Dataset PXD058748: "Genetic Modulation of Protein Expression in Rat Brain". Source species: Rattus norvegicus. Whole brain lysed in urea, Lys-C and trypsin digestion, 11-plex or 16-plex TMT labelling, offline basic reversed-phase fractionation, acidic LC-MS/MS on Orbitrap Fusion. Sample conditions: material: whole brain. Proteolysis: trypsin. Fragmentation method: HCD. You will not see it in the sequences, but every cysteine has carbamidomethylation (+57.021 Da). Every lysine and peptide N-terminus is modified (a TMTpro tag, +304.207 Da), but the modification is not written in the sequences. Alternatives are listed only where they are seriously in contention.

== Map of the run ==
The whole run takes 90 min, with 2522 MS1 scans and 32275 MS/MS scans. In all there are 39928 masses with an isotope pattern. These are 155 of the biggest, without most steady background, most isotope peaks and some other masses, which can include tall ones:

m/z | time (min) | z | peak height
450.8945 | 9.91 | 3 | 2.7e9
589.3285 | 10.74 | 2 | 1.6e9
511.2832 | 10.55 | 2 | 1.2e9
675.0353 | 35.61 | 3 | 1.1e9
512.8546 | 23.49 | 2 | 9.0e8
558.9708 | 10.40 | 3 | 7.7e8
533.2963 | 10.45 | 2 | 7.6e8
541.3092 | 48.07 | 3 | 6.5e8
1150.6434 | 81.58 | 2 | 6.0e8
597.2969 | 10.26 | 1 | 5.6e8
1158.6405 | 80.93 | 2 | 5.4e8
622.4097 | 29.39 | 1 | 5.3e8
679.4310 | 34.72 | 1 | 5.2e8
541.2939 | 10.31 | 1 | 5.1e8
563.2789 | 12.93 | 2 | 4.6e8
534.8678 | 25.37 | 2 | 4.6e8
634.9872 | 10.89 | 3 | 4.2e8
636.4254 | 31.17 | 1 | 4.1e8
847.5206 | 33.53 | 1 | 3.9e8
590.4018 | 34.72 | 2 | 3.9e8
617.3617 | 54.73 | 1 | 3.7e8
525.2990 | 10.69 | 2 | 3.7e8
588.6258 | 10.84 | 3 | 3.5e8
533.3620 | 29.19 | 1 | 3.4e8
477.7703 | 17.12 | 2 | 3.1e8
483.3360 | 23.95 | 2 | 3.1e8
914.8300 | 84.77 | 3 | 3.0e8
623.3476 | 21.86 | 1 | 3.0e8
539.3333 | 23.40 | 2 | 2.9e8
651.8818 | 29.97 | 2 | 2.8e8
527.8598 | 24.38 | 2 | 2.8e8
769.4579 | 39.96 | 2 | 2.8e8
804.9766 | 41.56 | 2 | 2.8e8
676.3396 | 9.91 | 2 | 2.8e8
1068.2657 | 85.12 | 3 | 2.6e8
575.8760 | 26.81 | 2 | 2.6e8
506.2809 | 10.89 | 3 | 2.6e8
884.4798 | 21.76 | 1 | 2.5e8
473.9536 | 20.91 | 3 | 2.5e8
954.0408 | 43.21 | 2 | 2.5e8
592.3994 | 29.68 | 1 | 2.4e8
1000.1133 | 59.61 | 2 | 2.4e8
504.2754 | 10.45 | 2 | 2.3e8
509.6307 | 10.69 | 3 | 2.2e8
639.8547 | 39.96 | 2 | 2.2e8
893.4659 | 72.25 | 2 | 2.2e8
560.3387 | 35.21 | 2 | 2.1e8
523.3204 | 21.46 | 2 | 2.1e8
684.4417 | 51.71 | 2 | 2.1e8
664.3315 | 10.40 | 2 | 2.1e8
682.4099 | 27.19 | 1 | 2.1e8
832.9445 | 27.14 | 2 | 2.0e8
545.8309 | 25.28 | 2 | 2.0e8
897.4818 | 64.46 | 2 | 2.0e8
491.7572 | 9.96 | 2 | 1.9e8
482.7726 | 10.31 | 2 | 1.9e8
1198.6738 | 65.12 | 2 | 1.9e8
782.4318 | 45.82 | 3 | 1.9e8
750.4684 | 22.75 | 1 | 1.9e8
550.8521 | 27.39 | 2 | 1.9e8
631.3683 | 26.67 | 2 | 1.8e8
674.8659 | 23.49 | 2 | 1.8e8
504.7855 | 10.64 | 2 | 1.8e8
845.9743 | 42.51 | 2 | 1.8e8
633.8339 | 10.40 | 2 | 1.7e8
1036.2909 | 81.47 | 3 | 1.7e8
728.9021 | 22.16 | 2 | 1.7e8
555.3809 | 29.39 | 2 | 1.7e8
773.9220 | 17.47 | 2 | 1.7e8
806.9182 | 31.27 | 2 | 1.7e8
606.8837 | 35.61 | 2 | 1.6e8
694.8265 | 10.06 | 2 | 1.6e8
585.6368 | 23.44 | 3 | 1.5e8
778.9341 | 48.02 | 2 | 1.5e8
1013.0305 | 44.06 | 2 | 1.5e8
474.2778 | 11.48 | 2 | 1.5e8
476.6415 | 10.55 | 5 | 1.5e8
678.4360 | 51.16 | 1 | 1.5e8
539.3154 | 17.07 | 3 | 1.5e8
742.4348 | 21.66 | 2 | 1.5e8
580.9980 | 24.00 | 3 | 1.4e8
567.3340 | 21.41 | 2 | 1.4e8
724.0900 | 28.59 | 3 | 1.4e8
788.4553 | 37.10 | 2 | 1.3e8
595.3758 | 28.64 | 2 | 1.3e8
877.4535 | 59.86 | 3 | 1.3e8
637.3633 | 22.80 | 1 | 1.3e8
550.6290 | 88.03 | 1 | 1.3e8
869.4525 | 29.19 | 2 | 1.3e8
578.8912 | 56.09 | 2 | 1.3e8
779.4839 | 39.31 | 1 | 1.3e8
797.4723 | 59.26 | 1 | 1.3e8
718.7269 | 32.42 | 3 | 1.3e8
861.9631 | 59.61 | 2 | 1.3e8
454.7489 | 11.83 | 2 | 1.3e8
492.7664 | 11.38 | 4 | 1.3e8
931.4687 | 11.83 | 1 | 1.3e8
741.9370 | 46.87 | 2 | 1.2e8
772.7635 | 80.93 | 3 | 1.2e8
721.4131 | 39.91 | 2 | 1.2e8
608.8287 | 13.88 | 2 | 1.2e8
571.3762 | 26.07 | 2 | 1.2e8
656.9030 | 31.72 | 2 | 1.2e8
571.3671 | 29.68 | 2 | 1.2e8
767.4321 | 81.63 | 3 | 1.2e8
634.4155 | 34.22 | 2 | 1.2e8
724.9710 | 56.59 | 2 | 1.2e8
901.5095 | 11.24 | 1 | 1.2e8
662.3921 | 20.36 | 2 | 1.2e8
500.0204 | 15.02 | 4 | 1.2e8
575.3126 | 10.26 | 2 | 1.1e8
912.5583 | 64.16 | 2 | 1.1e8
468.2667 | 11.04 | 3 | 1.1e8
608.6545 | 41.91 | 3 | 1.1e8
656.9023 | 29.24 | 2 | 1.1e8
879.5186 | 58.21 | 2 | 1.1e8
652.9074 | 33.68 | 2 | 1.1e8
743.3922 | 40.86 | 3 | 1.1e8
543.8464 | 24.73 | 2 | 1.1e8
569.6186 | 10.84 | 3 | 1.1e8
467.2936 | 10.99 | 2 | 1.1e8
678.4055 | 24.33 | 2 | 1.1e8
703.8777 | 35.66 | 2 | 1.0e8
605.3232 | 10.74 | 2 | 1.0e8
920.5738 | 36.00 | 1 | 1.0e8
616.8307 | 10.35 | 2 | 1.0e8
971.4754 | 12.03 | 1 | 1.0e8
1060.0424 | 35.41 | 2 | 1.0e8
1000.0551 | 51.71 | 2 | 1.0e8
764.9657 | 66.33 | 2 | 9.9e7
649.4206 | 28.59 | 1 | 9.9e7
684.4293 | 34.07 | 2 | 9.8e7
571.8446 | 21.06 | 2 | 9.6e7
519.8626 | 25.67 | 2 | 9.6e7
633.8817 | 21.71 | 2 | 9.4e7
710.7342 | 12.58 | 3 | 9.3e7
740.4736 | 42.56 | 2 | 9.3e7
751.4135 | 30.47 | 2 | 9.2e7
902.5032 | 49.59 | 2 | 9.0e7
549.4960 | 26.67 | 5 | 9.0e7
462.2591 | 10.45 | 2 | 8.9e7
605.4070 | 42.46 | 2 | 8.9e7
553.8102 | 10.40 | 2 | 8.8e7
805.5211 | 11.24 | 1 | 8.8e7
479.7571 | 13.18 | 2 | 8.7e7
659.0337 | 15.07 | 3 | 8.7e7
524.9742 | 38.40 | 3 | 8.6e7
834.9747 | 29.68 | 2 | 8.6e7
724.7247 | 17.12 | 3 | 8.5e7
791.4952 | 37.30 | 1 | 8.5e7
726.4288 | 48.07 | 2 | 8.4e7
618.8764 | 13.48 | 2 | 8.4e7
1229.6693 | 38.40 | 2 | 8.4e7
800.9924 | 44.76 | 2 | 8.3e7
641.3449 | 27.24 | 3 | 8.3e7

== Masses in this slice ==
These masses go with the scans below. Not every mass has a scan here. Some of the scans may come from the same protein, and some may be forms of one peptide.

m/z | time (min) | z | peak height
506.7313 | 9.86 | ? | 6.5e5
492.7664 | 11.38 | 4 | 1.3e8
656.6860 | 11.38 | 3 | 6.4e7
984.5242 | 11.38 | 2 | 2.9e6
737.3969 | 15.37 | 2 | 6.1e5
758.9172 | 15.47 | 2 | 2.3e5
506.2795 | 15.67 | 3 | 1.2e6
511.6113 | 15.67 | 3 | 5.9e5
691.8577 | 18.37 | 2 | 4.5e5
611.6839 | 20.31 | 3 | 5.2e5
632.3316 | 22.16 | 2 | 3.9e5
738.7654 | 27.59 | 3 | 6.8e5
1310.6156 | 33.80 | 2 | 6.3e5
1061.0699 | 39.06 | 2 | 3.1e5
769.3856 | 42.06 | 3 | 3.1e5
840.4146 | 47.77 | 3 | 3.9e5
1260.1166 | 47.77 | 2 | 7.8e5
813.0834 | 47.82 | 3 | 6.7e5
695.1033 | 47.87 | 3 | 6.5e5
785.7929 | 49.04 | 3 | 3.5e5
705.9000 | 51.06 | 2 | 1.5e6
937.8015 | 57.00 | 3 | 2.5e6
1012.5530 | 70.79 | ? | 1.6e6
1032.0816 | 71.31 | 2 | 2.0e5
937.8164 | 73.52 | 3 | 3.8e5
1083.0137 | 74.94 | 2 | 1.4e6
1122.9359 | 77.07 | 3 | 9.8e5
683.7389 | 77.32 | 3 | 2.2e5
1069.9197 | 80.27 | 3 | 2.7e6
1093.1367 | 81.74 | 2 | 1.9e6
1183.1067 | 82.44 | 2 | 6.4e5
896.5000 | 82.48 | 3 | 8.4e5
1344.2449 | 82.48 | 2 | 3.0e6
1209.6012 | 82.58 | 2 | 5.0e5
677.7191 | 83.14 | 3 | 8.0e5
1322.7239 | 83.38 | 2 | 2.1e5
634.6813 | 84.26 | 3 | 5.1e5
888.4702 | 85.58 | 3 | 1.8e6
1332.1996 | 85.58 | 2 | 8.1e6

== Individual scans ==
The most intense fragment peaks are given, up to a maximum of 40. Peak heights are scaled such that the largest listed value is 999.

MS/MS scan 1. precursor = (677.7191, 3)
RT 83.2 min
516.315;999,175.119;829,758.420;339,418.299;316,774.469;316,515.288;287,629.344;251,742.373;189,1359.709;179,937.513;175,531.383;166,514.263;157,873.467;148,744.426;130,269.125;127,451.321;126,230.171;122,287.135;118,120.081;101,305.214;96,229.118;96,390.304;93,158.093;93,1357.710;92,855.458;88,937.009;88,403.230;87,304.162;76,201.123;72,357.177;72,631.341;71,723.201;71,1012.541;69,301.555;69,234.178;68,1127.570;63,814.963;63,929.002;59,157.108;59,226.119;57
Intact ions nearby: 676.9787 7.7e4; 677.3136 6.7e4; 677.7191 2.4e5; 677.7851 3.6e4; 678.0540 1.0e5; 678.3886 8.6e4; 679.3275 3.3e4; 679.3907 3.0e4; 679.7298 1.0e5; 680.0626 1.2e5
Fragment annotation: 175.119 y1; 304.162 y2; 403.230 y3; 516.315 y4; 631.341 y5; 744.426 y6; 873.467 y7; 515.288 y8^2; 629.344 y10^2; 418.299 b1; 531.383 b2; 774.469 b4; 758.420 b10^2; 814.963 b11^2; 157.108 y1-18; 158.093 y1-17; 287.135 y2-17; 855.458 y7-18; 1012.541 y8-17; 1127.570 y9-17; 742.373 y12-17^2; 390.304 a1; 201.123 internal DI-28; 229.118 internal DI; 357.177 internal LQD; 514.263 internal IDRE; 305.214 intact tag
Sequence: ILQDIDRELDLVER
Conf.: 99%
From: Protein piccolo (Pclo, Q9JKS6)

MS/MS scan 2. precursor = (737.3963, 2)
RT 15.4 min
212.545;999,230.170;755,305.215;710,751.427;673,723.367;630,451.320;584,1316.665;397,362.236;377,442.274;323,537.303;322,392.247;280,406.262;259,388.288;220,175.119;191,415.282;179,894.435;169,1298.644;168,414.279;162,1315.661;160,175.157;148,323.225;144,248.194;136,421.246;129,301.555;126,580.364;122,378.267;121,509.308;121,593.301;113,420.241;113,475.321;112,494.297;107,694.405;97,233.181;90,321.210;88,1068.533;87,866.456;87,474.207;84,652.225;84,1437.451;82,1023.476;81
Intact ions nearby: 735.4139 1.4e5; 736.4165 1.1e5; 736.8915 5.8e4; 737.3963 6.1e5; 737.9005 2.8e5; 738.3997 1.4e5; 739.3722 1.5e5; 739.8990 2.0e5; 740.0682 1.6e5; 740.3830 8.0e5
Fragment annotation: 451.320 y1; 580.364 y2; 694.405 y3; 751.427 y4; 866.456 y5; 1068.533 y7; 406.262 b1; 537.303 b2; 723.367 b4; 894.435 b6; 1023.476 b7; 378.267 a1; 509.308 a2; 305.215 intact tag
Sequence: TMADGNEK
Conf.: 99%
From: 14-3-3 protein eta (Ywhah, P68511)

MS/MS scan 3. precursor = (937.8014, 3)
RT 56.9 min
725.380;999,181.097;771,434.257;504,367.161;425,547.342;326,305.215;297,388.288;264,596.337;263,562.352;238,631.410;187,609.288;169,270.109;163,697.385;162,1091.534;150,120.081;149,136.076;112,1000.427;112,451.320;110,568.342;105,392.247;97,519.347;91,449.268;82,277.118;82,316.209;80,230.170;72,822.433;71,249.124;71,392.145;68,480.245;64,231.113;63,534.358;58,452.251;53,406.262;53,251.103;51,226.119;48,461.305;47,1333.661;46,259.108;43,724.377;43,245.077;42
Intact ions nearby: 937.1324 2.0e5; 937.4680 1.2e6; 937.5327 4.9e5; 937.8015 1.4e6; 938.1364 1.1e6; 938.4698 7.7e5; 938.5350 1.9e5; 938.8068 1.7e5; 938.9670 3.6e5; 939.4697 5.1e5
Fragment annotation: 451.320 y1; 392.247 b1; 449.268 b2; 596.337 b3; 725.380 b4; 822.433 b5; 1091.534 b8; 1333.661 b10; 534.358 y2-64; 631.410 y3-64; 568.342 a3; 697.385 a4; 270.109 internal PGD; 367.161 internal PPGD; 392.145 internal FED; 480.245 internal PPGDI; 609.288 internal PPGDIE; 120.081 imm F; 136.076 imm Y; 305.215 intact tag
Sequence: SGFEPPGDIEFEDYTQPM[Oxidation]K
Conf.: 90%
From: Formin-binding protein 1 (Fnbp1, Q8R511)

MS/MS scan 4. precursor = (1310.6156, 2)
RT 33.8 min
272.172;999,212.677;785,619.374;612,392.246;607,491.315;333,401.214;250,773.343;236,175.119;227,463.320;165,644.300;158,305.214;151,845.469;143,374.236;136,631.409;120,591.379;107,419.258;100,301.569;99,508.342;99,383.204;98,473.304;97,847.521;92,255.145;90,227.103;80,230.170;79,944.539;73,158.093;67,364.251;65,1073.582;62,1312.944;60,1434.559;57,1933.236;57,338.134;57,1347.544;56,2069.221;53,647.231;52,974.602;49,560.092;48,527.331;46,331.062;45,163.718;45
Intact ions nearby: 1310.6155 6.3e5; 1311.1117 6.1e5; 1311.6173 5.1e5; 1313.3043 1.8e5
Fragment annotation: 175.119 y1; 272.172 y2; 401.214 y3; 644.300 y6; 773.343 y7; 1347.544 y15; 392.246 b1; 491.315 b2; 619.374 b3; 845.469 b5; 944.539 b6; 1073.582 b7; 158.093 y1-17; 255.145 y2-17; 383.204 y3-18; 473.304 b2-18; 364.251 a1; 463.320 a2; 591.379 a3; 227.103 internal PE; 305.214 intact tag
Sequence: SVQPEVELSGGSGSGGDEGADEPR
Conf.: 99%
From: Neuron navigator 1 (Nav1, D4A5I4)

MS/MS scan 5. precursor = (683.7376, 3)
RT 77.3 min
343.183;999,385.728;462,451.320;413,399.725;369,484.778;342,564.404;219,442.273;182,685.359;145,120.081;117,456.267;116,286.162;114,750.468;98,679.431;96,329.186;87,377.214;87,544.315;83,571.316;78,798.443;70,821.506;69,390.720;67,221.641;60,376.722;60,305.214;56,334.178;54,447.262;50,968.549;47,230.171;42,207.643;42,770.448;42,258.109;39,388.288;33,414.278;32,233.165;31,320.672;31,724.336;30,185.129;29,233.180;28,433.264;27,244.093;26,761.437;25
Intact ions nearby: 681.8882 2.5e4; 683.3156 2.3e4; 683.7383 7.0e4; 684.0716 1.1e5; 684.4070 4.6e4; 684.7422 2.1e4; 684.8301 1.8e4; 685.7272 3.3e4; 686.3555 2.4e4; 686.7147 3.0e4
Fragment annotation: 451.320 y1; 564.404 y2; 679.431 y3; 750.468 y4; 821.506 y5; 442.273 b1; 221.641 b1^2; 571.316 b2; 286.162 b2^2; 685.359 b3; 343.183 b3^2; 798.443 b4; 399.725 b4^2; 456.267 b5^2; 968.549 b6; 484.778 b6^2; 334.178 b3-18^2; 390.720 b4-18^2; 447.262 b5-18^2; 414.278 a1; 770.448 a4; 185.129 internal IA; 244.093 internal EN; 258.109 internal AAD; 120.081 imm F; 305.214 intact tag
Sequence: HENILGFIAADIK
Conf.: 99%
From: Bone morphogenetic protein receptor type-1A (Bmpr1a, Q78EA7)

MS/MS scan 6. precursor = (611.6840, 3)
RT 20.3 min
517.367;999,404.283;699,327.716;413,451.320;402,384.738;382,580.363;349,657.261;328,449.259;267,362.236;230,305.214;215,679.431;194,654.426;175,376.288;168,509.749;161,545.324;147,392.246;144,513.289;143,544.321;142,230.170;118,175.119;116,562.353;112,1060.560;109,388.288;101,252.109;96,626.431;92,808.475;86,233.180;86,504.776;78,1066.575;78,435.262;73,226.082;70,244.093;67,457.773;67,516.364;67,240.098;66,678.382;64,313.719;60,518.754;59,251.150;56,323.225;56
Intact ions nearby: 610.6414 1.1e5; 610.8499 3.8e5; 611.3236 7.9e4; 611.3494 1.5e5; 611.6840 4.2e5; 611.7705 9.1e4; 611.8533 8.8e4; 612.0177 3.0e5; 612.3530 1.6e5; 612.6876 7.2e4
Fragment annotation: 451.320 y1; 580.363 y2; 679.431 y3; 808.475 y4; 404.283 b1; 517.367 b2; 654.426 b3; 327.716 b3^2; 384.738 b4^2; 449.259 b5^2; 513.289 b6^2; 562.353 y2-18; 504.776 b6-17^2; 376.288 a1; 626.431 a3; 226.082 internal NE-18; 244.093 internal NE; 251.150 internal LH; 252.109 internal HN; 305.214 intact tag
Sequence: VLHNEQEVEK
Conf.: 99%
From: DNA ligase (Lig3, A6HHE1)

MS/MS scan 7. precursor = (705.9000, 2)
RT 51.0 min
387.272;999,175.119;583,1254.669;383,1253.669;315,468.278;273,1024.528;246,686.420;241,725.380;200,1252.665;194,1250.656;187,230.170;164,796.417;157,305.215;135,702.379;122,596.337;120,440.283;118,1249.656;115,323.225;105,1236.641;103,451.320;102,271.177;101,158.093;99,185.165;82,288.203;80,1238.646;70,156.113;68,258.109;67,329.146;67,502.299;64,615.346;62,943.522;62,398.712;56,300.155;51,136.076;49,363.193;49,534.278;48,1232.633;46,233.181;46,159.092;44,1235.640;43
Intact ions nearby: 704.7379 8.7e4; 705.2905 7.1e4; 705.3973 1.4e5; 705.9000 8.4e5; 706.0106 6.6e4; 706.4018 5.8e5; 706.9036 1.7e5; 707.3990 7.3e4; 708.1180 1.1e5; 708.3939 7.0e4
Fragment annotation: 175.119 y1; 288.203 y2; 387.272 y3; 502.299 y4; 686.420 y6; 943.522 y8; 468.278 b1; 596.337 b2; 725.380 b3; 796.417 b4; 1024.528 b6; 158.093 y1-17; 271.177 y2-17; 440.283 a1; 258.109 internal QE; 300.155 internal ALD; 329.146 internal QEA; 136.076 imm Y; 305.215 intact tag
Sequence: YQEALDVIR
Conf.: 99%
From: N-alpha-acetyltransferase 25, NatB auxiliary subunit (Naa25, Q6QI44)

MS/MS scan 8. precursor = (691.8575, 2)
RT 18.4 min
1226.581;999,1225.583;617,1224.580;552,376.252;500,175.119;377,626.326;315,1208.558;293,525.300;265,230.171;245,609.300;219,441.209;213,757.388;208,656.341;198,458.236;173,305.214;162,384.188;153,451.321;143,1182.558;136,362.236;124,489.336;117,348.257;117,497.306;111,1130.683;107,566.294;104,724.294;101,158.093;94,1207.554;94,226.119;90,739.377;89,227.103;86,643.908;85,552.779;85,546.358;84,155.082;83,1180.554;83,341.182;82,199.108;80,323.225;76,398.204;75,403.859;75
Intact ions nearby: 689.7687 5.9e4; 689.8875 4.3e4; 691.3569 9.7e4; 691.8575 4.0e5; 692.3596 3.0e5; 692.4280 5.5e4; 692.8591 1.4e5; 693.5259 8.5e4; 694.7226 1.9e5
Fragment annotation: 175.119 y1; 458.236 y4; 626.326 y6; 362.236 b1; 525.300 b2; 656.341 b3; 757.388 b4; 158.093 y1-17; 384.188 y3-17; 441.209 y4-17; 609.300 y6-17; 739.377 b4-18; 497.306 a2; 226.119 internal PAG; 305.214 intact tag
Sequence: GYMTPAGPER
Conf.: 99%
From: Protein bassoon (Bsn, O88778)

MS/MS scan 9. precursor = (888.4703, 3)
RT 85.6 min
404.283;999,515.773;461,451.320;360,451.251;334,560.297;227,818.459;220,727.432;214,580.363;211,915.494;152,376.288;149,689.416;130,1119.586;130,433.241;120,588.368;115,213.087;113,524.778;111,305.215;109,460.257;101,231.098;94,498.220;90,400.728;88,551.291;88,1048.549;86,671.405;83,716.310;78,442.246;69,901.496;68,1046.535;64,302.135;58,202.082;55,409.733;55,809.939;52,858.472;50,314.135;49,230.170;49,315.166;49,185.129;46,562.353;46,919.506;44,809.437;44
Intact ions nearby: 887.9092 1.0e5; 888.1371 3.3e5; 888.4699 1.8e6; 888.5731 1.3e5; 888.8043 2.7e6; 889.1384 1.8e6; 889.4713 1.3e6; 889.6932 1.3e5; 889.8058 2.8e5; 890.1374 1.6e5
Fragment annotation: 451.320 y1; 580.363 y2; 727.432 y3; 858.472 y4; 915.494 y5; 1046.535 y6; 404.283 b1; 588.368 b3; 689.416 b4; 818.459 b5; 919.506 b6; 1048.549 b7; 1119.586 b8; 562.353 y2-18; 671.405 b4-18; 901.496 b6-18; 376.288 a1; 185.129 internal AL; 202.082 internal SN; 213.087 internal TE-18; 231.098 internal TE; 302.135 internal TEA; 315.166 internal SNL; 305.215 intact tag
Sequence: VPSTETEALASNLMGMFEK
Conf.: 99%
From: Rab GDP dissociation inhibitor alpha (Gdi1, P50398)

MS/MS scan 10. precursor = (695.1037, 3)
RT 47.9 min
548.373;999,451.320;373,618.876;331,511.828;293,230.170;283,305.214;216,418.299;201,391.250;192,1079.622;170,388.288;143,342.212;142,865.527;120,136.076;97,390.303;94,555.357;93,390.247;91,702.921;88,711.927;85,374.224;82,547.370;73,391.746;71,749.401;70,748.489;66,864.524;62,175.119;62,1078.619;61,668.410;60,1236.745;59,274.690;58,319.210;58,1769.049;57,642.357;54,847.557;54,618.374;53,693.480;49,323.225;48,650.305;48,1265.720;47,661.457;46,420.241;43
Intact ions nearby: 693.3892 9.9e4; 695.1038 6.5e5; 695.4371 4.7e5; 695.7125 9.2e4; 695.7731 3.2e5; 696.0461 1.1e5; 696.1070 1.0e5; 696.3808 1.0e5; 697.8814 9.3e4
Fragment annotation: 451.320 y1; 548.373 y2; 274.690 y2^2; 661.457 y3; 748.489 y4; 847.557 y5; 418.299 b1; 511.828 b4^2; 1236.745 b6; 618.876 b6^2; 668.410 b7^2; 711.927 b8^2; 702.921 b8-18^2; 390.303 a1; 305.214 intact tag
Sequence: IKGDVDVSLPK
Conf.: 99%
From: AHNAK nucleoprotein (Ahnak, A0ABK0LFP9)

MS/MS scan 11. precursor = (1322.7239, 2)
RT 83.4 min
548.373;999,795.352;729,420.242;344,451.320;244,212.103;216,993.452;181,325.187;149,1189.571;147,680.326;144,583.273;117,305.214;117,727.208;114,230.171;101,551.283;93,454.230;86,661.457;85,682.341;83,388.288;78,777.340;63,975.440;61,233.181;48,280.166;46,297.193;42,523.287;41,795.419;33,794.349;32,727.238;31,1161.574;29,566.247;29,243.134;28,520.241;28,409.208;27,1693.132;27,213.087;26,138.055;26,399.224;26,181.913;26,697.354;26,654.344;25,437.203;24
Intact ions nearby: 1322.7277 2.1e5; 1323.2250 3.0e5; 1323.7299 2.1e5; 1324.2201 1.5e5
Fragment annotation: 451.320 y1; 548.373 y2; 661.457 y3; 420.242 b1; 551.283 b2; 680.326 b3; 795.352 b4; 993.452 b6; 1189.571 b8; 777.340 b4-18; 975.440 b6-18; 523.287 a2; 1161.574 a8; 212.103 internal PN; 213.087 internal DP; 243.134 internal IE; 325.187 internal PNI; 454.230 internal PNIE; 583.273 internal PNIEE; 682.341 internal PNIEEV; 305.214 intact tag
Sequence: DMEDPTPVPNIEEVLLPK
Conf.: 99%
From: SWI/SNF related, matrix associated, actin dependent regulator of chromatin, subfamily c, member 1 (Predicted), isoform CRA_a (Smarcc1, A6I3D4)

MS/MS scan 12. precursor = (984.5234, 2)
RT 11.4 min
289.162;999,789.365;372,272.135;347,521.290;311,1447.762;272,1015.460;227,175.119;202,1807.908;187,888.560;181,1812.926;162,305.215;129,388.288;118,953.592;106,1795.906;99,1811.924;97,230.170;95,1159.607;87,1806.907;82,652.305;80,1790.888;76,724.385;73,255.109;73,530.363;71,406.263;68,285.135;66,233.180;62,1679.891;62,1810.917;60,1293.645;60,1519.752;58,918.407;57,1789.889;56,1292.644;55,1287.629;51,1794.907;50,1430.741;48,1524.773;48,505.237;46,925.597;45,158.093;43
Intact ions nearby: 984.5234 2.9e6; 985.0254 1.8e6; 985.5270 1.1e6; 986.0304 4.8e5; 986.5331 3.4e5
Fragment annotation: 175.119 y1; 289.162 y2; 505.237 y4; 652.305 y5; 789.365 y6; 918.407 y7; 1015.460 y8; 1447.762 y9; 724.385 y9^2; 406.263 b1; 521.290 b2; 953.592 b3; 1679.891 b9; 158.093 y1-17; 272.135 y2-17; 1430.741 y9-17; 925.597 a3; 285.135 internal HF; 530.363 internal KP; 305.215 intact tag
Sequence: TDKPEHFTDNR
Conf.: 99%
From: Tyrosine-protein phosphatase non-receptor type substrate 1 (Sirpa, P97710)

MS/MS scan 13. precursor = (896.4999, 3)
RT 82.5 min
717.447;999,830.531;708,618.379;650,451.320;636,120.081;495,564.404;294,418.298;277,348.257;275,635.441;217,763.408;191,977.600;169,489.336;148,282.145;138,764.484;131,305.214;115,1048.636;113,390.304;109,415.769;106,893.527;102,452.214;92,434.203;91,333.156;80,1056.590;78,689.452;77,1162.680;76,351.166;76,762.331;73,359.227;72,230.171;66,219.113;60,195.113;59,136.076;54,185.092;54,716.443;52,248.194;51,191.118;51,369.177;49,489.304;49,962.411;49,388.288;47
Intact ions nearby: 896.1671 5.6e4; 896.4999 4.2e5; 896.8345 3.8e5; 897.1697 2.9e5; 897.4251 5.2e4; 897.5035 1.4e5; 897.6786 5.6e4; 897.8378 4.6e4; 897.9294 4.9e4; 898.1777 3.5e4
Fragment annotation: 451.320 y1; 564.404 y2; 635.441 y3; 764.484 y4; 893.527 y5; 1056.590 y6; 763.408 y11^2; 418.298 b1; 489.336 b2; 618.379 b3; 717.447 b4; 830.531 b5; 977.600 b6; 1048.636 b7; 1162.680 b8; 390.304 a1; 689.452 a4; 185.092 internal PS; 191.118 internal FA-28; 195.113 internal PP; 219.113 internal FA; 282.145 internal PPS; 333.156 internal FAN; 369.177 internal PPSS; 120.081 imm F; 136.076 imm Y; 305.214 intact tag
Sequence: IAEVLFANPPSSTYEEALK
Conf.: 99%
From: Regulator of microtubule dynamics protein 1 (Rmdn1, Q4G069)

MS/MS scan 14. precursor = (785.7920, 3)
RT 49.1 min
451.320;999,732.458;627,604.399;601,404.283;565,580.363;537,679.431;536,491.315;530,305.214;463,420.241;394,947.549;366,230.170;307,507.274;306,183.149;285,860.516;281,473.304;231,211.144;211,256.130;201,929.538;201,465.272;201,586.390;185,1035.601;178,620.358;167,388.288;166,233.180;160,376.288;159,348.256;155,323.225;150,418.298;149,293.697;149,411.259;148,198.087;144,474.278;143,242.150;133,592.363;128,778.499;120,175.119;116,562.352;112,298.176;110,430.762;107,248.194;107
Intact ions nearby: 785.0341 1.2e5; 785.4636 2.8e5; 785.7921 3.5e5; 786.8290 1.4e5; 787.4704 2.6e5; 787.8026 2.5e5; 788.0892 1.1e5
Fragment annotation: 451.320 y1; 580.363 y2; 679.431 y3; 778.499 y4; 404.283 b1; 491.315 b2; 604.399 b3; 732.458 b4; 860.516 b5; 947.549 b6; 562.352 y2-18; 1035.601 y7-64; 473.304 b2-18; 586.390 b3-18; 929.538 b6-18; 376.288 a1; 183.149 internal PL-28; 211.144 internal PL; 242.150 internal LQ; 298.176 internal SPL; 305.214 intact tag
Sequence: VSLQQSPLVM[Oxidation]SSVVEK
Conf.: 90%
From: Protein piccolo (Pclo, Q9JKS6)

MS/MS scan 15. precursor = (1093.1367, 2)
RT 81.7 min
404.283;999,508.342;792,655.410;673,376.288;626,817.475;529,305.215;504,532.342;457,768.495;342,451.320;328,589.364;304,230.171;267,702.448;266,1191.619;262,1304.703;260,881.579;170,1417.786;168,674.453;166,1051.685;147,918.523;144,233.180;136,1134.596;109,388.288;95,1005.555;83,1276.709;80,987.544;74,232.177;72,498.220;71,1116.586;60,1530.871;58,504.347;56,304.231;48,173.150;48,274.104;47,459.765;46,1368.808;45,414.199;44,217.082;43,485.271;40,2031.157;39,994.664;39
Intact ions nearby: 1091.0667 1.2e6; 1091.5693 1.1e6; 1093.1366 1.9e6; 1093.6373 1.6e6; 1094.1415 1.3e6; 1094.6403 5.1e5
Fragment annotation: 451.320 y1; 508.342 y2; 655.410 y3; 768.495 y4; 881.579 y5; 994.664 y6; 1051.685 y7; 1368.808 y10; 404.283 b1; 532.342 b2; 589.364 b3; 702.448 b4; 817.475 b5; 918.523 b6; 1005.555 b7; 1134.596 b8; 1191.619 b9; 1304.703 b10; 1417.786 b11; 1530.871 b12; 987.544 b7-18; 1116.586 b8-18; 376.288 a1; 504.347 a2; 674.453 a4; 1276.709 a10; 217.082 internal DT; 274.104 internal SEG; 414.199 internal QGLD; 305.215 intact tag
Sequence: VQGLDTSEGLLLFGK
Conf.: 99%
From: WD repeat and FYVE domain-containing protein 3 (Wdfy3, A0A8I6A7K7)

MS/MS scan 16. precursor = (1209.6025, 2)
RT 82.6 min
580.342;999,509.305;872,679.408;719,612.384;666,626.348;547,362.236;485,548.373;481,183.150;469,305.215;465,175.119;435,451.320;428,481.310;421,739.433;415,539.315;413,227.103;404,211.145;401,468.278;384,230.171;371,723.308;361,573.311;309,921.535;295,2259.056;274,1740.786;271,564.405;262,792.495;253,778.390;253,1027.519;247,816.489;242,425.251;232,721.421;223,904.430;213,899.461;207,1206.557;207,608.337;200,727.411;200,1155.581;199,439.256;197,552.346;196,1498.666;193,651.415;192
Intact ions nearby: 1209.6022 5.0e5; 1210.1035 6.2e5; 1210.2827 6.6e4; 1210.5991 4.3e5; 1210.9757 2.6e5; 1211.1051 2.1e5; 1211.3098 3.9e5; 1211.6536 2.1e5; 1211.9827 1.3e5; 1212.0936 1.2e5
Fragment annotation: 175.119 y1; 573.311 y5; 904.430 y8; 362.236 b1; 509.305 b2; 580.342 b3; 679.408 b4; 792.495 b5; 921.535 b6; 481.310 a2; 552.346 a3; 651.415 a4; 305.215 intact tag
Sequence: GFAVLEYETAEMAEAAQQR
Conf.: 99%
From: Ribonucleoprotein PTB-binding 1 (Raver1, Q5XI28)

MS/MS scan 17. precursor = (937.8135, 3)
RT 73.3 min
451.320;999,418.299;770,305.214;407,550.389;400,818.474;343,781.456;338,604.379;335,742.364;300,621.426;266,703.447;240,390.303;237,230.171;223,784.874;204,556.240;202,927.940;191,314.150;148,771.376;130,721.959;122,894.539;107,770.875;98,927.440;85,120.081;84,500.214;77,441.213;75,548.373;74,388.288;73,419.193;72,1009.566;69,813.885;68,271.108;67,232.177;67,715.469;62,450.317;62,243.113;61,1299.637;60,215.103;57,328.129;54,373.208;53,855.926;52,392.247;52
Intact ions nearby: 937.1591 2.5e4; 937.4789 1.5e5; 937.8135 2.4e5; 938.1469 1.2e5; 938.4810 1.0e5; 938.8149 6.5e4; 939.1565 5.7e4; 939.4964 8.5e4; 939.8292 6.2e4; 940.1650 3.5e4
Fragment annotation: 451.320 y1; 550.389 y2; 621.426 y3; 781.456 y4; 894.539 y5; 1009.566 y6; 418.299 b1; 604.379 b2; 703.447 b3; 818.474 b4; 390.303 a1; 215.103 internal VD; 120.081 imm F; 305.214 intact tag
Sequence: LWVDSCSEM[Oxidation]FGGLDICAVK
Conf.: 90%
From: Synapsin-3 (Syn3, O70441)

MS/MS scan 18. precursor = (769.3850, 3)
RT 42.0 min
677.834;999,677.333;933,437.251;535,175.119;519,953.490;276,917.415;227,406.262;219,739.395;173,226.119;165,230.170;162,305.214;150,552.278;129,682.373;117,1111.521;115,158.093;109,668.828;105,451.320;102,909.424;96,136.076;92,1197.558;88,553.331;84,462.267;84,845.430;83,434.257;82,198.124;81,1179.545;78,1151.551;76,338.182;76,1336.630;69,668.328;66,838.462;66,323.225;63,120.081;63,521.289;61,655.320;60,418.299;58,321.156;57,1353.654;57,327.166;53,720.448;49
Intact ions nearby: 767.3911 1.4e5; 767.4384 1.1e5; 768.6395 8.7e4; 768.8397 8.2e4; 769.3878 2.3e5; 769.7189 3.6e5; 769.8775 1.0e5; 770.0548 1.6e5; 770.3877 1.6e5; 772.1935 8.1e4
Fragment annotation: 175.119 y1; 338.182 y2; 437.251 y3; 552.278 y4; 1353.654 y11; 677.333 y11^2; 406.262 b1; 553.331 b2; 682.373 b3; 739.395 b4; 838.462 b5; 953.490 b6; 158.093 y1-17; 321.156 y2-17; 909.424 y7-17; 1111.521 y9-17; 1336.630 y11-17; 668.328 y11-18^2; 198.124 internal PQ-28; 226.119 internal PQ; 327.166 internal PQT; 120.081 imm F; 136.076 imm Y; 305.214 intact tag; 668.828 y11-18^2 13C; 677.834 y11^2 13C
Sequence: TFEGVDPQTTSMRDVYR
Conf.: 99%
From: Rab GDP dissociation inhibitor alpha (Gdi1, P50398)

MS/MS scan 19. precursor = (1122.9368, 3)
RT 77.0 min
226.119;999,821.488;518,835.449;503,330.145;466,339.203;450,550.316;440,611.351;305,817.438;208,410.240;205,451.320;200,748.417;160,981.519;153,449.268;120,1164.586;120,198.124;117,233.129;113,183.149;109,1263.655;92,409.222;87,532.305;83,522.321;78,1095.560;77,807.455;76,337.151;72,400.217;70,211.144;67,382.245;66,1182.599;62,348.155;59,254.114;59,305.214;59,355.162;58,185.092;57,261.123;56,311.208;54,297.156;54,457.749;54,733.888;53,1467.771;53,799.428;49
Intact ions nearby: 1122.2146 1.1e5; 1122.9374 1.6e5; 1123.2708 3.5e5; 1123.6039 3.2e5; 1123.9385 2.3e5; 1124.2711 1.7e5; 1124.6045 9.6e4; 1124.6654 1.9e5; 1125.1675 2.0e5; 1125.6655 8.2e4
Fragment annotation: 451.320 y1; 611.351 y2; 821.488 y4; 981.519 y5; 733.888 y10^2; 449.268 b2; 550.316 b3; 748.417 b5; 835.449 b6; 1095.560 b8; 1182.599 b9; 532.305 b3-18; 817.438 b6-18; 1164.586 b9-18; 1263.655 b10-18; 522.321 a3; 807.455 a6; 183.149 internal PL-28; 185.092 internal SP; 198.124 internal PQ-28; 211.144 internal PL; 226.119 internal PQ; 233.129 internal PY-28; 261.123 internal PY; 330.145 internal SPY-18; 339.203 internal PQI; 348.155 internal SPY; 410.240 internal PQIA; 305.214 intact tag
Sequence: GSTPTSPYSVPQIAPLPSSTLCPICK
Conf.: 90%
From: Protein bassoon (Bsn, O88778)

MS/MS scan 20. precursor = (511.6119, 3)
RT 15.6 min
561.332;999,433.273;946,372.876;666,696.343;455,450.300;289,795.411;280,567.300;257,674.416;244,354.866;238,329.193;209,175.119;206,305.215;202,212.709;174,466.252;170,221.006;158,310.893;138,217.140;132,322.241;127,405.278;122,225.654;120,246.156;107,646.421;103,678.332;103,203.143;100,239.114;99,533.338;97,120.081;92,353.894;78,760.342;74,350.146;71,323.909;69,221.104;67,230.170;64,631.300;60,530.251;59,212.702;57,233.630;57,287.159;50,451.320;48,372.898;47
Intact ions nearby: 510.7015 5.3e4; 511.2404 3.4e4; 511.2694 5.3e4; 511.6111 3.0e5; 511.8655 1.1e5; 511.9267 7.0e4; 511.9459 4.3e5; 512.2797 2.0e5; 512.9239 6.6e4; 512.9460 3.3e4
Fragment annotation: 175.119 y1; 246.156 y2; 530.251 y4; 631.300 y5; 760.342 y6; 433.273 b1; 561.332 b2; 674.416 b3; 329.193 y3-64; 466.252 y4-64; 567.300 y5-64; 696.343 y6-64; 795.411 y7-64; 405.278 a1; 533.338 a2; 646.421 a3; 305.215 intact tag
Sequence: QQLVETHM[Oxidation]AR
Conf.: 99%
From: Amyloid-beta precursor protein (App, P08592)

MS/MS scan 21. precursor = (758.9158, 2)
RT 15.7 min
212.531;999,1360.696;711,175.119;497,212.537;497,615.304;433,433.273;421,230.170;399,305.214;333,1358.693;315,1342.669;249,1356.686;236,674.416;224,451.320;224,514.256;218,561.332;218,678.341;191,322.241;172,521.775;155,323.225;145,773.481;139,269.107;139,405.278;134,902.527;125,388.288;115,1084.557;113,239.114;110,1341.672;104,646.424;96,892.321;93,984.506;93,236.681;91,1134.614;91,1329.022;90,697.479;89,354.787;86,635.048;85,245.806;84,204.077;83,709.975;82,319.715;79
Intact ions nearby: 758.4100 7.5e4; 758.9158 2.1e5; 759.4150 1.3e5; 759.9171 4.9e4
Relative to scan 20, this peptide measures about 16.00 Da lighter. Recurring here: that scan's b1, b2, b3 and y1. Moved by the same mass: that scan's y4 to 514.256, y5 to 615.304.
Fragment annotation: 175.119 y1; 514.256 y4; 615.304 y5; 1084.557 y9; 433.273 b1; 561.332 b2; 674.416 b3; 773.481 b4; 902.527 b5; 405.278 a1; 646.424 a3; 305.214 intact tag
Sequence: QQLVETHMAR
Conf.: 99%
From: Amyloid-beta precursor protein (App, P08592)

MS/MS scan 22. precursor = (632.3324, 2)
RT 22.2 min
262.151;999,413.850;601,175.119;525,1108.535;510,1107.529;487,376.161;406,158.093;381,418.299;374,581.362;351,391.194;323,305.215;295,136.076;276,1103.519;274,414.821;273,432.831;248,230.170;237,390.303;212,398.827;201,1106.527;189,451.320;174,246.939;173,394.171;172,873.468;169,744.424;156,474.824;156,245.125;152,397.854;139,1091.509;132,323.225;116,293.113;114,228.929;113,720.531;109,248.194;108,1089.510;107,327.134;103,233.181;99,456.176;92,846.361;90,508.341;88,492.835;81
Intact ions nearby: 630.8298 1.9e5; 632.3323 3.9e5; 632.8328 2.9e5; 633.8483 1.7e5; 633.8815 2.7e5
Fragment annotation: 175.119 y1; 262.151 y2; 391.194 y3; 846.361 y6; 418.299 b1; 581.362 b2; 744.424 b3; 873.468 b4; 158.093 y1-17; 245.125 y2-17; 390.303 a1; 293.113 internal YE; 327.134 internal YY; 456.176 internal YYE; 136.076 imm Y; 305.215 intact tag
Sequence: LYYEESR
Conf.: 99%
From: Complement factor H (Cfh, Q91YB6)

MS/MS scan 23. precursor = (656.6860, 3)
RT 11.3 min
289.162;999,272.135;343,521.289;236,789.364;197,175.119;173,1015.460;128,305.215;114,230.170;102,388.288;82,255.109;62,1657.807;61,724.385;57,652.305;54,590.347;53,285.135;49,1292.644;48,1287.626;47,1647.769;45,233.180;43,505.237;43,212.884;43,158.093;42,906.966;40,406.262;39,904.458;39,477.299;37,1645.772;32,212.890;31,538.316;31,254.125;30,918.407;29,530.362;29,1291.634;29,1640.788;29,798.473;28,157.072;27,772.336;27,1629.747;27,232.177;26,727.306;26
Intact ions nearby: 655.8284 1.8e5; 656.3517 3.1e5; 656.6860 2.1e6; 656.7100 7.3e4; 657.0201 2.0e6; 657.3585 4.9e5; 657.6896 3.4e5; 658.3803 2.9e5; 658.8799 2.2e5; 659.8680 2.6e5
The same neutral mass as scan 12, at another charge and at about the same time. Shared peaks include scan 12's y1, y2, y4, y5, y6, y7, y8 and y9^2.
Fragment annotation: 175.119 y1; 289.162 y2; 505.237 y4; 652.305 y5; 789.364 y6; 918.407 y7; 1015.460 y8; 724.385 y9^2; 406.262 b1; 521.289 b2; 477.299 b3^2; 590.347 b5^2; 158.093 y1-17; 272.135 y2-17; 772.336 y6-17; 285.135 internal HF; 530.362 internal KP; 727.306 internal PEHFTD; 305.215 intact tag
Sequence: TDKPEHFTDNR
Conf.: 99%
From: Tyrosine-protein phosphatase non-receptor type substrate 1 (Sirpa, P97710)

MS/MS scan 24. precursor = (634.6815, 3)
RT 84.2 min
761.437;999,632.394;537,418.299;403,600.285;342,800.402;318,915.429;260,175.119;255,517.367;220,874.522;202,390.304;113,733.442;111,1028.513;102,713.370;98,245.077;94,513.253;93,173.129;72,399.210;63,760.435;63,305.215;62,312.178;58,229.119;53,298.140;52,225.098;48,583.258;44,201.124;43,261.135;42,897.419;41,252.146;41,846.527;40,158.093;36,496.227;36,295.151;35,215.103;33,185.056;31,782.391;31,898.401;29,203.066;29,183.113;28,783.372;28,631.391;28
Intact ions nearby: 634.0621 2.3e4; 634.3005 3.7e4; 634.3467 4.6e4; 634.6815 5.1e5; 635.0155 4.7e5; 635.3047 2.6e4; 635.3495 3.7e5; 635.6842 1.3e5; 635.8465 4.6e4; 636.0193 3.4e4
Fragment annotation: 175.119 y1; 312.178 y2; 399.210 y3; 513.253 y4; 600.285 y5; 713.370 y6; 800.402 y7; 915.429 y8; 1028.513 y9; 418.299 b1; 517.367 b2; 632.394 b3; 761.437 b4; 874.522 b5; 158.093 y1-17; 295.151 y2-17; 496.227 y4-17; 583.258 y5-17; 782.391 y7-18; 783.372 y7-17; 897.419 y8-18; 898.401 y8-17; 390.304 a1; 733.442 a4; 846.527 a5; 173.129 internal SL-28; 183.113 internal SL-18; 185.056 internal DS-18; 201.124 internal SL; 203.066 internal DS; 215.103 internal VD; 225.098 internal SH; 229.119 internal LD; 245.077 internal DE; 305.215 intact tag
Sequence: IVDEILDSLSNSHR
Conf.: 99%
From: Capping protein regulator and myosin 1 linker 1 (Carmil1, A0A8I6A2B1)

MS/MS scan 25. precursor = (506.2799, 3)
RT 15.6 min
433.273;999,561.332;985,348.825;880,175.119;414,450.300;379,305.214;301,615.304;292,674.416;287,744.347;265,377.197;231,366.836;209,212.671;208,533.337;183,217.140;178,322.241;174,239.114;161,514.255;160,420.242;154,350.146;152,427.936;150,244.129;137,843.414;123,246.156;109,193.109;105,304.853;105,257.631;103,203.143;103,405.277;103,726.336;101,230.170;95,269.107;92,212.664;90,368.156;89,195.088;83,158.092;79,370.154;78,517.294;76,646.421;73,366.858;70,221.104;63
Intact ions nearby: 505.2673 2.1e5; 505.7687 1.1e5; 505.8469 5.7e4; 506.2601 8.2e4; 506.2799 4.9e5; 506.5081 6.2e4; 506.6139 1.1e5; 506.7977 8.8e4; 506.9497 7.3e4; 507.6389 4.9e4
Same neutral mass as scan 21, in a different charge state and at about the same time. Shared peaks include that scan's b1, b2, b3, y1, y4 and y5.
Fragment annotation: 175.119 y1; 246.156 y2; 377.197 y3; 514.255 y4; 257.631 y4^2; 615.304 y5; 744.347 y6; 843.414 y7; 433.273 b1; 561.332 b2; 674.416 b3; 158.092 y1-17; 726.336 y6-18; 405.277 a1; 533.337 a2; 646.421 a3; 221.104 internal TH-18; 239.114 internal TH; 269.107 internal HM; 350.146 internal ETH-18; 368.156 internal ETH; 370.154 internal THM; 305.214 intact tag
Sequence: QQLVETHMAR
Conf.: 99%
From: Amyloid-beta precursor protein (App, P08592)

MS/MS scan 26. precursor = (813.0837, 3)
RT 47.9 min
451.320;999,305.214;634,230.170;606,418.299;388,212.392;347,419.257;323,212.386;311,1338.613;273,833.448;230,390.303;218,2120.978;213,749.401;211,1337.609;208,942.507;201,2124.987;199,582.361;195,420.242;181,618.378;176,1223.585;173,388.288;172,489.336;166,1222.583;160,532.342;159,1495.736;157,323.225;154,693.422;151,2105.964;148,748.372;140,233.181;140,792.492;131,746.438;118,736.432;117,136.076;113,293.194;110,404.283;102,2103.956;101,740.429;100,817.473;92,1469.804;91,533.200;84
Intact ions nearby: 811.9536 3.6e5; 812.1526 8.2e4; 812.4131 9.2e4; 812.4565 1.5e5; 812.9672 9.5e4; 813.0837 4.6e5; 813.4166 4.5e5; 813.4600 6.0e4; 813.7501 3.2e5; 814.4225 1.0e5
Fragment annotation: 451.320 y1; 582.361 y2; 740.429 y4; 942.507 y6; 418.299 b1; 489.336 b2; 618.378 b3; 746.438 b4; 817.473 b5; 1495.736 b10; 748.372 b10^2; 390.303 a1; 136.076 imm Y; 305.214 intact tag
Sequence: LAEQAERYDDMASAMK
Conf.: 98%
From: 14-3-3 protein eta (Ywhah, P68511)

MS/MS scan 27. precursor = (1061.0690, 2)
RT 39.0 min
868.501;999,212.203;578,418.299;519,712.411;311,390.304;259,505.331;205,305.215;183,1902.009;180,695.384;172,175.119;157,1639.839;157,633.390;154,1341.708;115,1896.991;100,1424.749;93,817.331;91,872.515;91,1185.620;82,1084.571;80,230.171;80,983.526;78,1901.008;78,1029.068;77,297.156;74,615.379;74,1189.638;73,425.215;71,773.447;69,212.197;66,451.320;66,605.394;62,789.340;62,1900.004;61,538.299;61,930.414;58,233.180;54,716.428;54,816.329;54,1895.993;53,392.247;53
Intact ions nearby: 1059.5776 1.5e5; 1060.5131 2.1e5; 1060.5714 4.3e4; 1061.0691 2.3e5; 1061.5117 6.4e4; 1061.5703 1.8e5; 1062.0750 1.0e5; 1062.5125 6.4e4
Fragment annotation: 175.119 y1; 712.411 y6; 868.501 y8; 983.526 y9; 1084.571 y10; 1185.620 y11; 1341.708 y13; 418.299 b1; 505.331 b2; 633.390 b3; 695.384 y6-17; 1424.749 y14-64; 1639.839 y16-64; 615.379 b3-18; 716.428 b4-64; 773.447 b5-64; 872.515 b6-64; 1189.638 b9-64; 390.304 a1; 605.394 a3; 1029.068 precursor-64^2; 297.156 internal PAQ; 425.215 internal PAQQ; 538.299 internal PAQQL; 305.215 intact tag
Sequence: LSQM[Oxidation]GVTTDGVPAQQLR
Conf.: 99%
From: Ras/Rap GTPase-activating protein SynGAP (Syngap1, Q9QUH6)

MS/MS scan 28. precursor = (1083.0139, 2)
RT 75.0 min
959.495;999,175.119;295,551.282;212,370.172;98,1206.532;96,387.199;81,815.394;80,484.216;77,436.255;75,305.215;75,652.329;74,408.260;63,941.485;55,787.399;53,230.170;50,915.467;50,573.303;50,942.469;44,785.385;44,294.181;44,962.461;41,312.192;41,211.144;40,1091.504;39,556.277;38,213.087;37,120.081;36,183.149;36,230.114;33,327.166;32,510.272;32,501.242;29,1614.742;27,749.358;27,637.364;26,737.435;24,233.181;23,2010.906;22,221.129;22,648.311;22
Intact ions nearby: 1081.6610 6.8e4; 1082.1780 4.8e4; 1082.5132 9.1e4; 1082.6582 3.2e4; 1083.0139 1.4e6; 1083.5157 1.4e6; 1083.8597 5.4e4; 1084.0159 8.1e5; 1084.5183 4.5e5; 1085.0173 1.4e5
Fragment annotation: 175.119 y1; 387.199 y3; 501.242 y4; 648.311 y5; 749.358 y6; 959.495 y8; 1614.742 y13; 436.255 b1; 551.282 b2; 652.329 b3; 815.394 b4; 962.461 b5; 1091.504 b6; 1206.532 b7; 370.172 y3-17; 484.216 y4-17; 941.485 y8-18; 942.469 y8-17; 408.260 a1; 787.399 a4; 183.149 internal PL-28; 211.144 internal PL; 213.087 internal DP; 294.181 internal PLT-18; 312.192 internal PLT; 573.303 internal PLTFN; 120.081 imm F; 305.215 intact tag
Sequence: MDTYFEDPLTFNPDR
Conf.: 99%
From: Cytochrome P450, family 46, subfamily a, polypeptide 1 (Cyp46a1, A0ABK0LFA2)

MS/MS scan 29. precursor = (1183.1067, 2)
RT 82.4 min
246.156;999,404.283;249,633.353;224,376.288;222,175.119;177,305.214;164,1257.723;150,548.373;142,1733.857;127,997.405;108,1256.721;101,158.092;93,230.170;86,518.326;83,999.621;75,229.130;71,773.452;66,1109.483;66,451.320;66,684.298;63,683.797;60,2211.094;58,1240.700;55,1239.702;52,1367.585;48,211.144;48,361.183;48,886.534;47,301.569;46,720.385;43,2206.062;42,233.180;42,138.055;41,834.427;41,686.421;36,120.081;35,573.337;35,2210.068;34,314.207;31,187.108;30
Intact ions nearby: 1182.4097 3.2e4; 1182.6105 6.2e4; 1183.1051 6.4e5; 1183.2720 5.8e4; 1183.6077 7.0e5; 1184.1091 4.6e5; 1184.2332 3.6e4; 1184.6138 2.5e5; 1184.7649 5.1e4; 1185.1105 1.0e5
Fragment annotation: 175.119 y1; 246.156 y2; 361.183 y3; 573.337 y5; 686.421 y6; 773.452 y7; 886.534 y8; 999.621 y9; 1256.721 y11; 404.283 b1; 518.326 b2; 633.353 b3; 720.385 b4; 834.427 b5; 1109.483 b7; 158.092 y1-17; 229.130 y2-17; 1239.702 y11-17; 376.288 a1; 314.207 internal LLS; 305.214 intact tag; 1240.700 y11-17 13C; 1257.723 y11 13C
Sequence: VNDSNCDQELLSLLVDAR
Conf.: 99%
From: NBAS subunit of NRZ tethering complex (Nbas, F1M0U5)

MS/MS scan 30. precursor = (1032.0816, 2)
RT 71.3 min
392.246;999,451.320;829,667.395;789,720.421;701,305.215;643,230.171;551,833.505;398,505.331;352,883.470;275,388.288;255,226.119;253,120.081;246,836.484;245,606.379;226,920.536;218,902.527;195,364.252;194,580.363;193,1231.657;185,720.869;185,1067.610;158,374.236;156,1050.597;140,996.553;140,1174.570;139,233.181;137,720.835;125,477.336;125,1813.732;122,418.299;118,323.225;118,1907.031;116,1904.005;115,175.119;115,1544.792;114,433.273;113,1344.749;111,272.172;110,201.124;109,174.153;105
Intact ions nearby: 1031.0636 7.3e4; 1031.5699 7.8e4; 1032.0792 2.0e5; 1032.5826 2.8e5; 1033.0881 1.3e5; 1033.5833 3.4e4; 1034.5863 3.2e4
Fragment annotation: 451.320 y1; 580.363 y2; 667.395 y3; 883.470 y5; 996.553 y6; 392.246 b1; 505.331 b2; 606.379 b3; 720.421 b4; 833.505 b5; 920.536 b6; 1067.610 b7; 902.527 b6-18; 364.252 a1; 477.336 a2; 201.124 internal LS; 120.081 imm F; 305.215 intact tag
Sequence: SLTNLSFLTDSEK
Conf.: 99%
From: Neuron navigator 1 (Nav1, D4A5I4)

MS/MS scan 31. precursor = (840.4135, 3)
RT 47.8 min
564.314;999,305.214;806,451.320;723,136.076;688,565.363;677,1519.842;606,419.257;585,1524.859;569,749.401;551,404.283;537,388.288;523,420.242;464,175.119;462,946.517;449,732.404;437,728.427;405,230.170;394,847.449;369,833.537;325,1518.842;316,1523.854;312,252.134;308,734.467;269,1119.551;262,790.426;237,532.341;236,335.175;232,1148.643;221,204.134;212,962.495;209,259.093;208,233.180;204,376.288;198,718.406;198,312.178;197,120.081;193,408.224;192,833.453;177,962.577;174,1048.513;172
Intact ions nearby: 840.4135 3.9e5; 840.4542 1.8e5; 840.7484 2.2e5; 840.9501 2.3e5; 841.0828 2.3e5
Fragment annotation: 451.320 y1; 565.363 y2; 728.427 y3; 404.283 b1; 564.314 b2; 732.404 b4; 833.453 b5; 962.495 b6; 376.288 a1; 120.081 imm F; 136.076 imm Y; 305.214 intact tag
Sequence: VCPATESTYSDEFYNK
Conf.: 99%
From: Ubiquitin-like modifier activating enzyme 6 (Uba6, A0ABK0LTY5)

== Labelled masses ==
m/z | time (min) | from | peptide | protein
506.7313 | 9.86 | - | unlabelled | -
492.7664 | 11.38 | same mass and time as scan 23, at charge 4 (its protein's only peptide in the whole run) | TDKPEHFTDNR | Sirpa (rests on one peptide)
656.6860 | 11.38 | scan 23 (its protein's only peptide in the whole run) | TDKPEHFTDNR | Sirpa (rests on one peptide)
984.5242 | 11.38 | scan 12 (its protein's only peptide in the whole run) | TDKPEHFTDNR | Sirpa (rests on one peptide)
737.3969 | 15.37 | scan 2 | TMADGNEK | Ywhah
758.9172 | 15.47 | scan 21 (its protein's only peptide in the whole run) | QQLVETHMAR | App (rests on one peptide)
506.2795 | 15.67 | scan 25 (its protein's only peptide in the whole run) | QQLVETHMAR | App (rests on one peptide)
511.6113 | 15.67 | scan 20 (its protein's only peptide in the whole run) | QQLVETHM[Oxidation]AR | App (rests on one peptide)
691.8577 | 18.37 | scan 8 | GYMTPAGPER | Bsn
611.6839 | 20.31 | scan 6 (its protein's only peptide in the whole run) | VLHNEQEVEK | Lig3 (rests on one peptide)
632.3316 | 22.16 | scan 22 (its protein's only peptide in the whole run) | LYYEESR | Cfh (rests on one peptide)
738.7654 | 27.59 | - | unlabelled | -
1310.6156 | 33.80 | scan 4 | SVQPEVELSGGSGSGGDEGADEPR | Nav1
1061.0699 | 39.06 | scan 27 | LSQM[Oxidation]GVTTDGVPAQQLR | Syngap1
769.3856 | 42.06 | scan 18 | TFEGVDPQTTSMRDVYR | Gdi1
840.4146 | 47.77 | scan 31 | VCPATESTYSDEFYNK | Uba6
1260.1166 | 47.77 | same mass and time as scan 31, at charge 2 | VCPATESTYSDEFYNK | Uba6
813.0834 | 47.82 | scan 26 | LAEQAERYDDMASAMK | Ywhah
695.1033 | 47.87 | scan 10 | IKGDVDVSLPK | Ahnak
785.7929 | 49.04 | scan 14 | VSLQQSPLVM[Oxidation]SSVVEK | Pclo
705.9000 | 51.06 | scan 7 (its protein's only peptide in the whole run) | YQEALDVIR | Naa25 (rests on one peptide)
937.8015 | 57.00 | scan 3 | SGFEPPGDIEFEDYTQPM[Oxidation]K | Fnbp1
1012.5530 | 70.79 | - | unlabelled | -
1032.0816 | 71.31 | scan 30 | SLTNLSFLTDSEK | Nav1
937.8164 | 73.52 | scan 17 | LWVDSCSEM[Oxidation]FGGLDICAVK | Syn3
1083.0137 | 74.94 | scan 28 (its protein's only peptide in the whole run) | MDTYFEDPLTFNPDR | Cyp46a1 (rests on one peptide)
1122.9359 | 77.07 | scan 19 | GSTPTSPYSVPQIAPLPSSTLCPICK | Bsn
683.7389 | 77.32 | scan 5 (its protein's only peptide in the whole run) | HENILGFIAADIK | Bmpr1a (rests on one peptide)
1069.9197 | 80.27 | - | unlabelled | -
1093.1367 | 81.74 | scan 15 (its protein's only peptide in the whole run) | VQGLDTSEGLLLFGK | Wdfy3 (rests on one peptide)
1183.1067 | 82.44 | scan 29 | VNDSNCDQELLSLLVDAR | Nbas
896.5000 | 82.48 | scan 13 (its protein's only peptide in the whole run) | IAEVLFANPPSSTYEEALK | Rmdn1 (rests on one peptide)
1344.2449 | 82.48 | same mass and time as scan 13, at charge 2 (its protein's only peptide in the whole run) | IAEVLFANPPSSTYEEALK | Rmdn1 (rests on one peptide)
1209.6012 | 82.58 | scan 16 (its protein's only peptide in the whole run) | GFAVLEYETAEMAEAAQQR | Raver1 (rests on one peptide)
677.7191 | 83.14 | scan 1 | ILQDIDRELDLVER | Pclo
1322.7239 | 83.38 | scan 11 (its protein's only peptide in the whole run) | DMEDPTPVPNIEEVLLPK | Smarcc1 (rests on one peptide)
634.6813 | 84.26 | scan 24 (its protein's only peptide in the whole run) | IVDEILDSLSNSHR | Carmil1 (rests on one peptide)
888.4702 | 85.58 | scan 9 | VPSTETEALASNLMGMFEK | Gdi1
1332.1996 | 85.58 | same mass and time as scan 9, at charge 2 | VPSTETEALASNLMGMFEK | Gdi1

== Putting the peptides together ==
- Scans 1 and 14: 2 peptides of Protein piccolo (Pclo, Q9JKS6). These scans cover residues 3708-3721 and 4576-4591 of its 5085 residues.
- Scans 2 and 26: 2 peptides of 14-3-3 protein eta (Ywhah, P68511). These scans cover residues 13-28 and 70-77 of its 246 residues.
- Scans 4 and 30: 2 peptides of Neuron navigator 1 (Nav1, D4A5I4). These scans cover residues 285-308 and 370-382 of its 2152 residues.
- Scans 8 and 19: 2 peptides of Protein bassoon (Bsn, O88778). These scans cover residues 146-171 and 1392-1401 of its 3938 residues.
- Scans 9 and 18: 2 peptides of Rab GDP dissociation inhibitor alpha (Gdi1, P50398). These scans cover residues 119-137 and 157-173 of its 447 residues.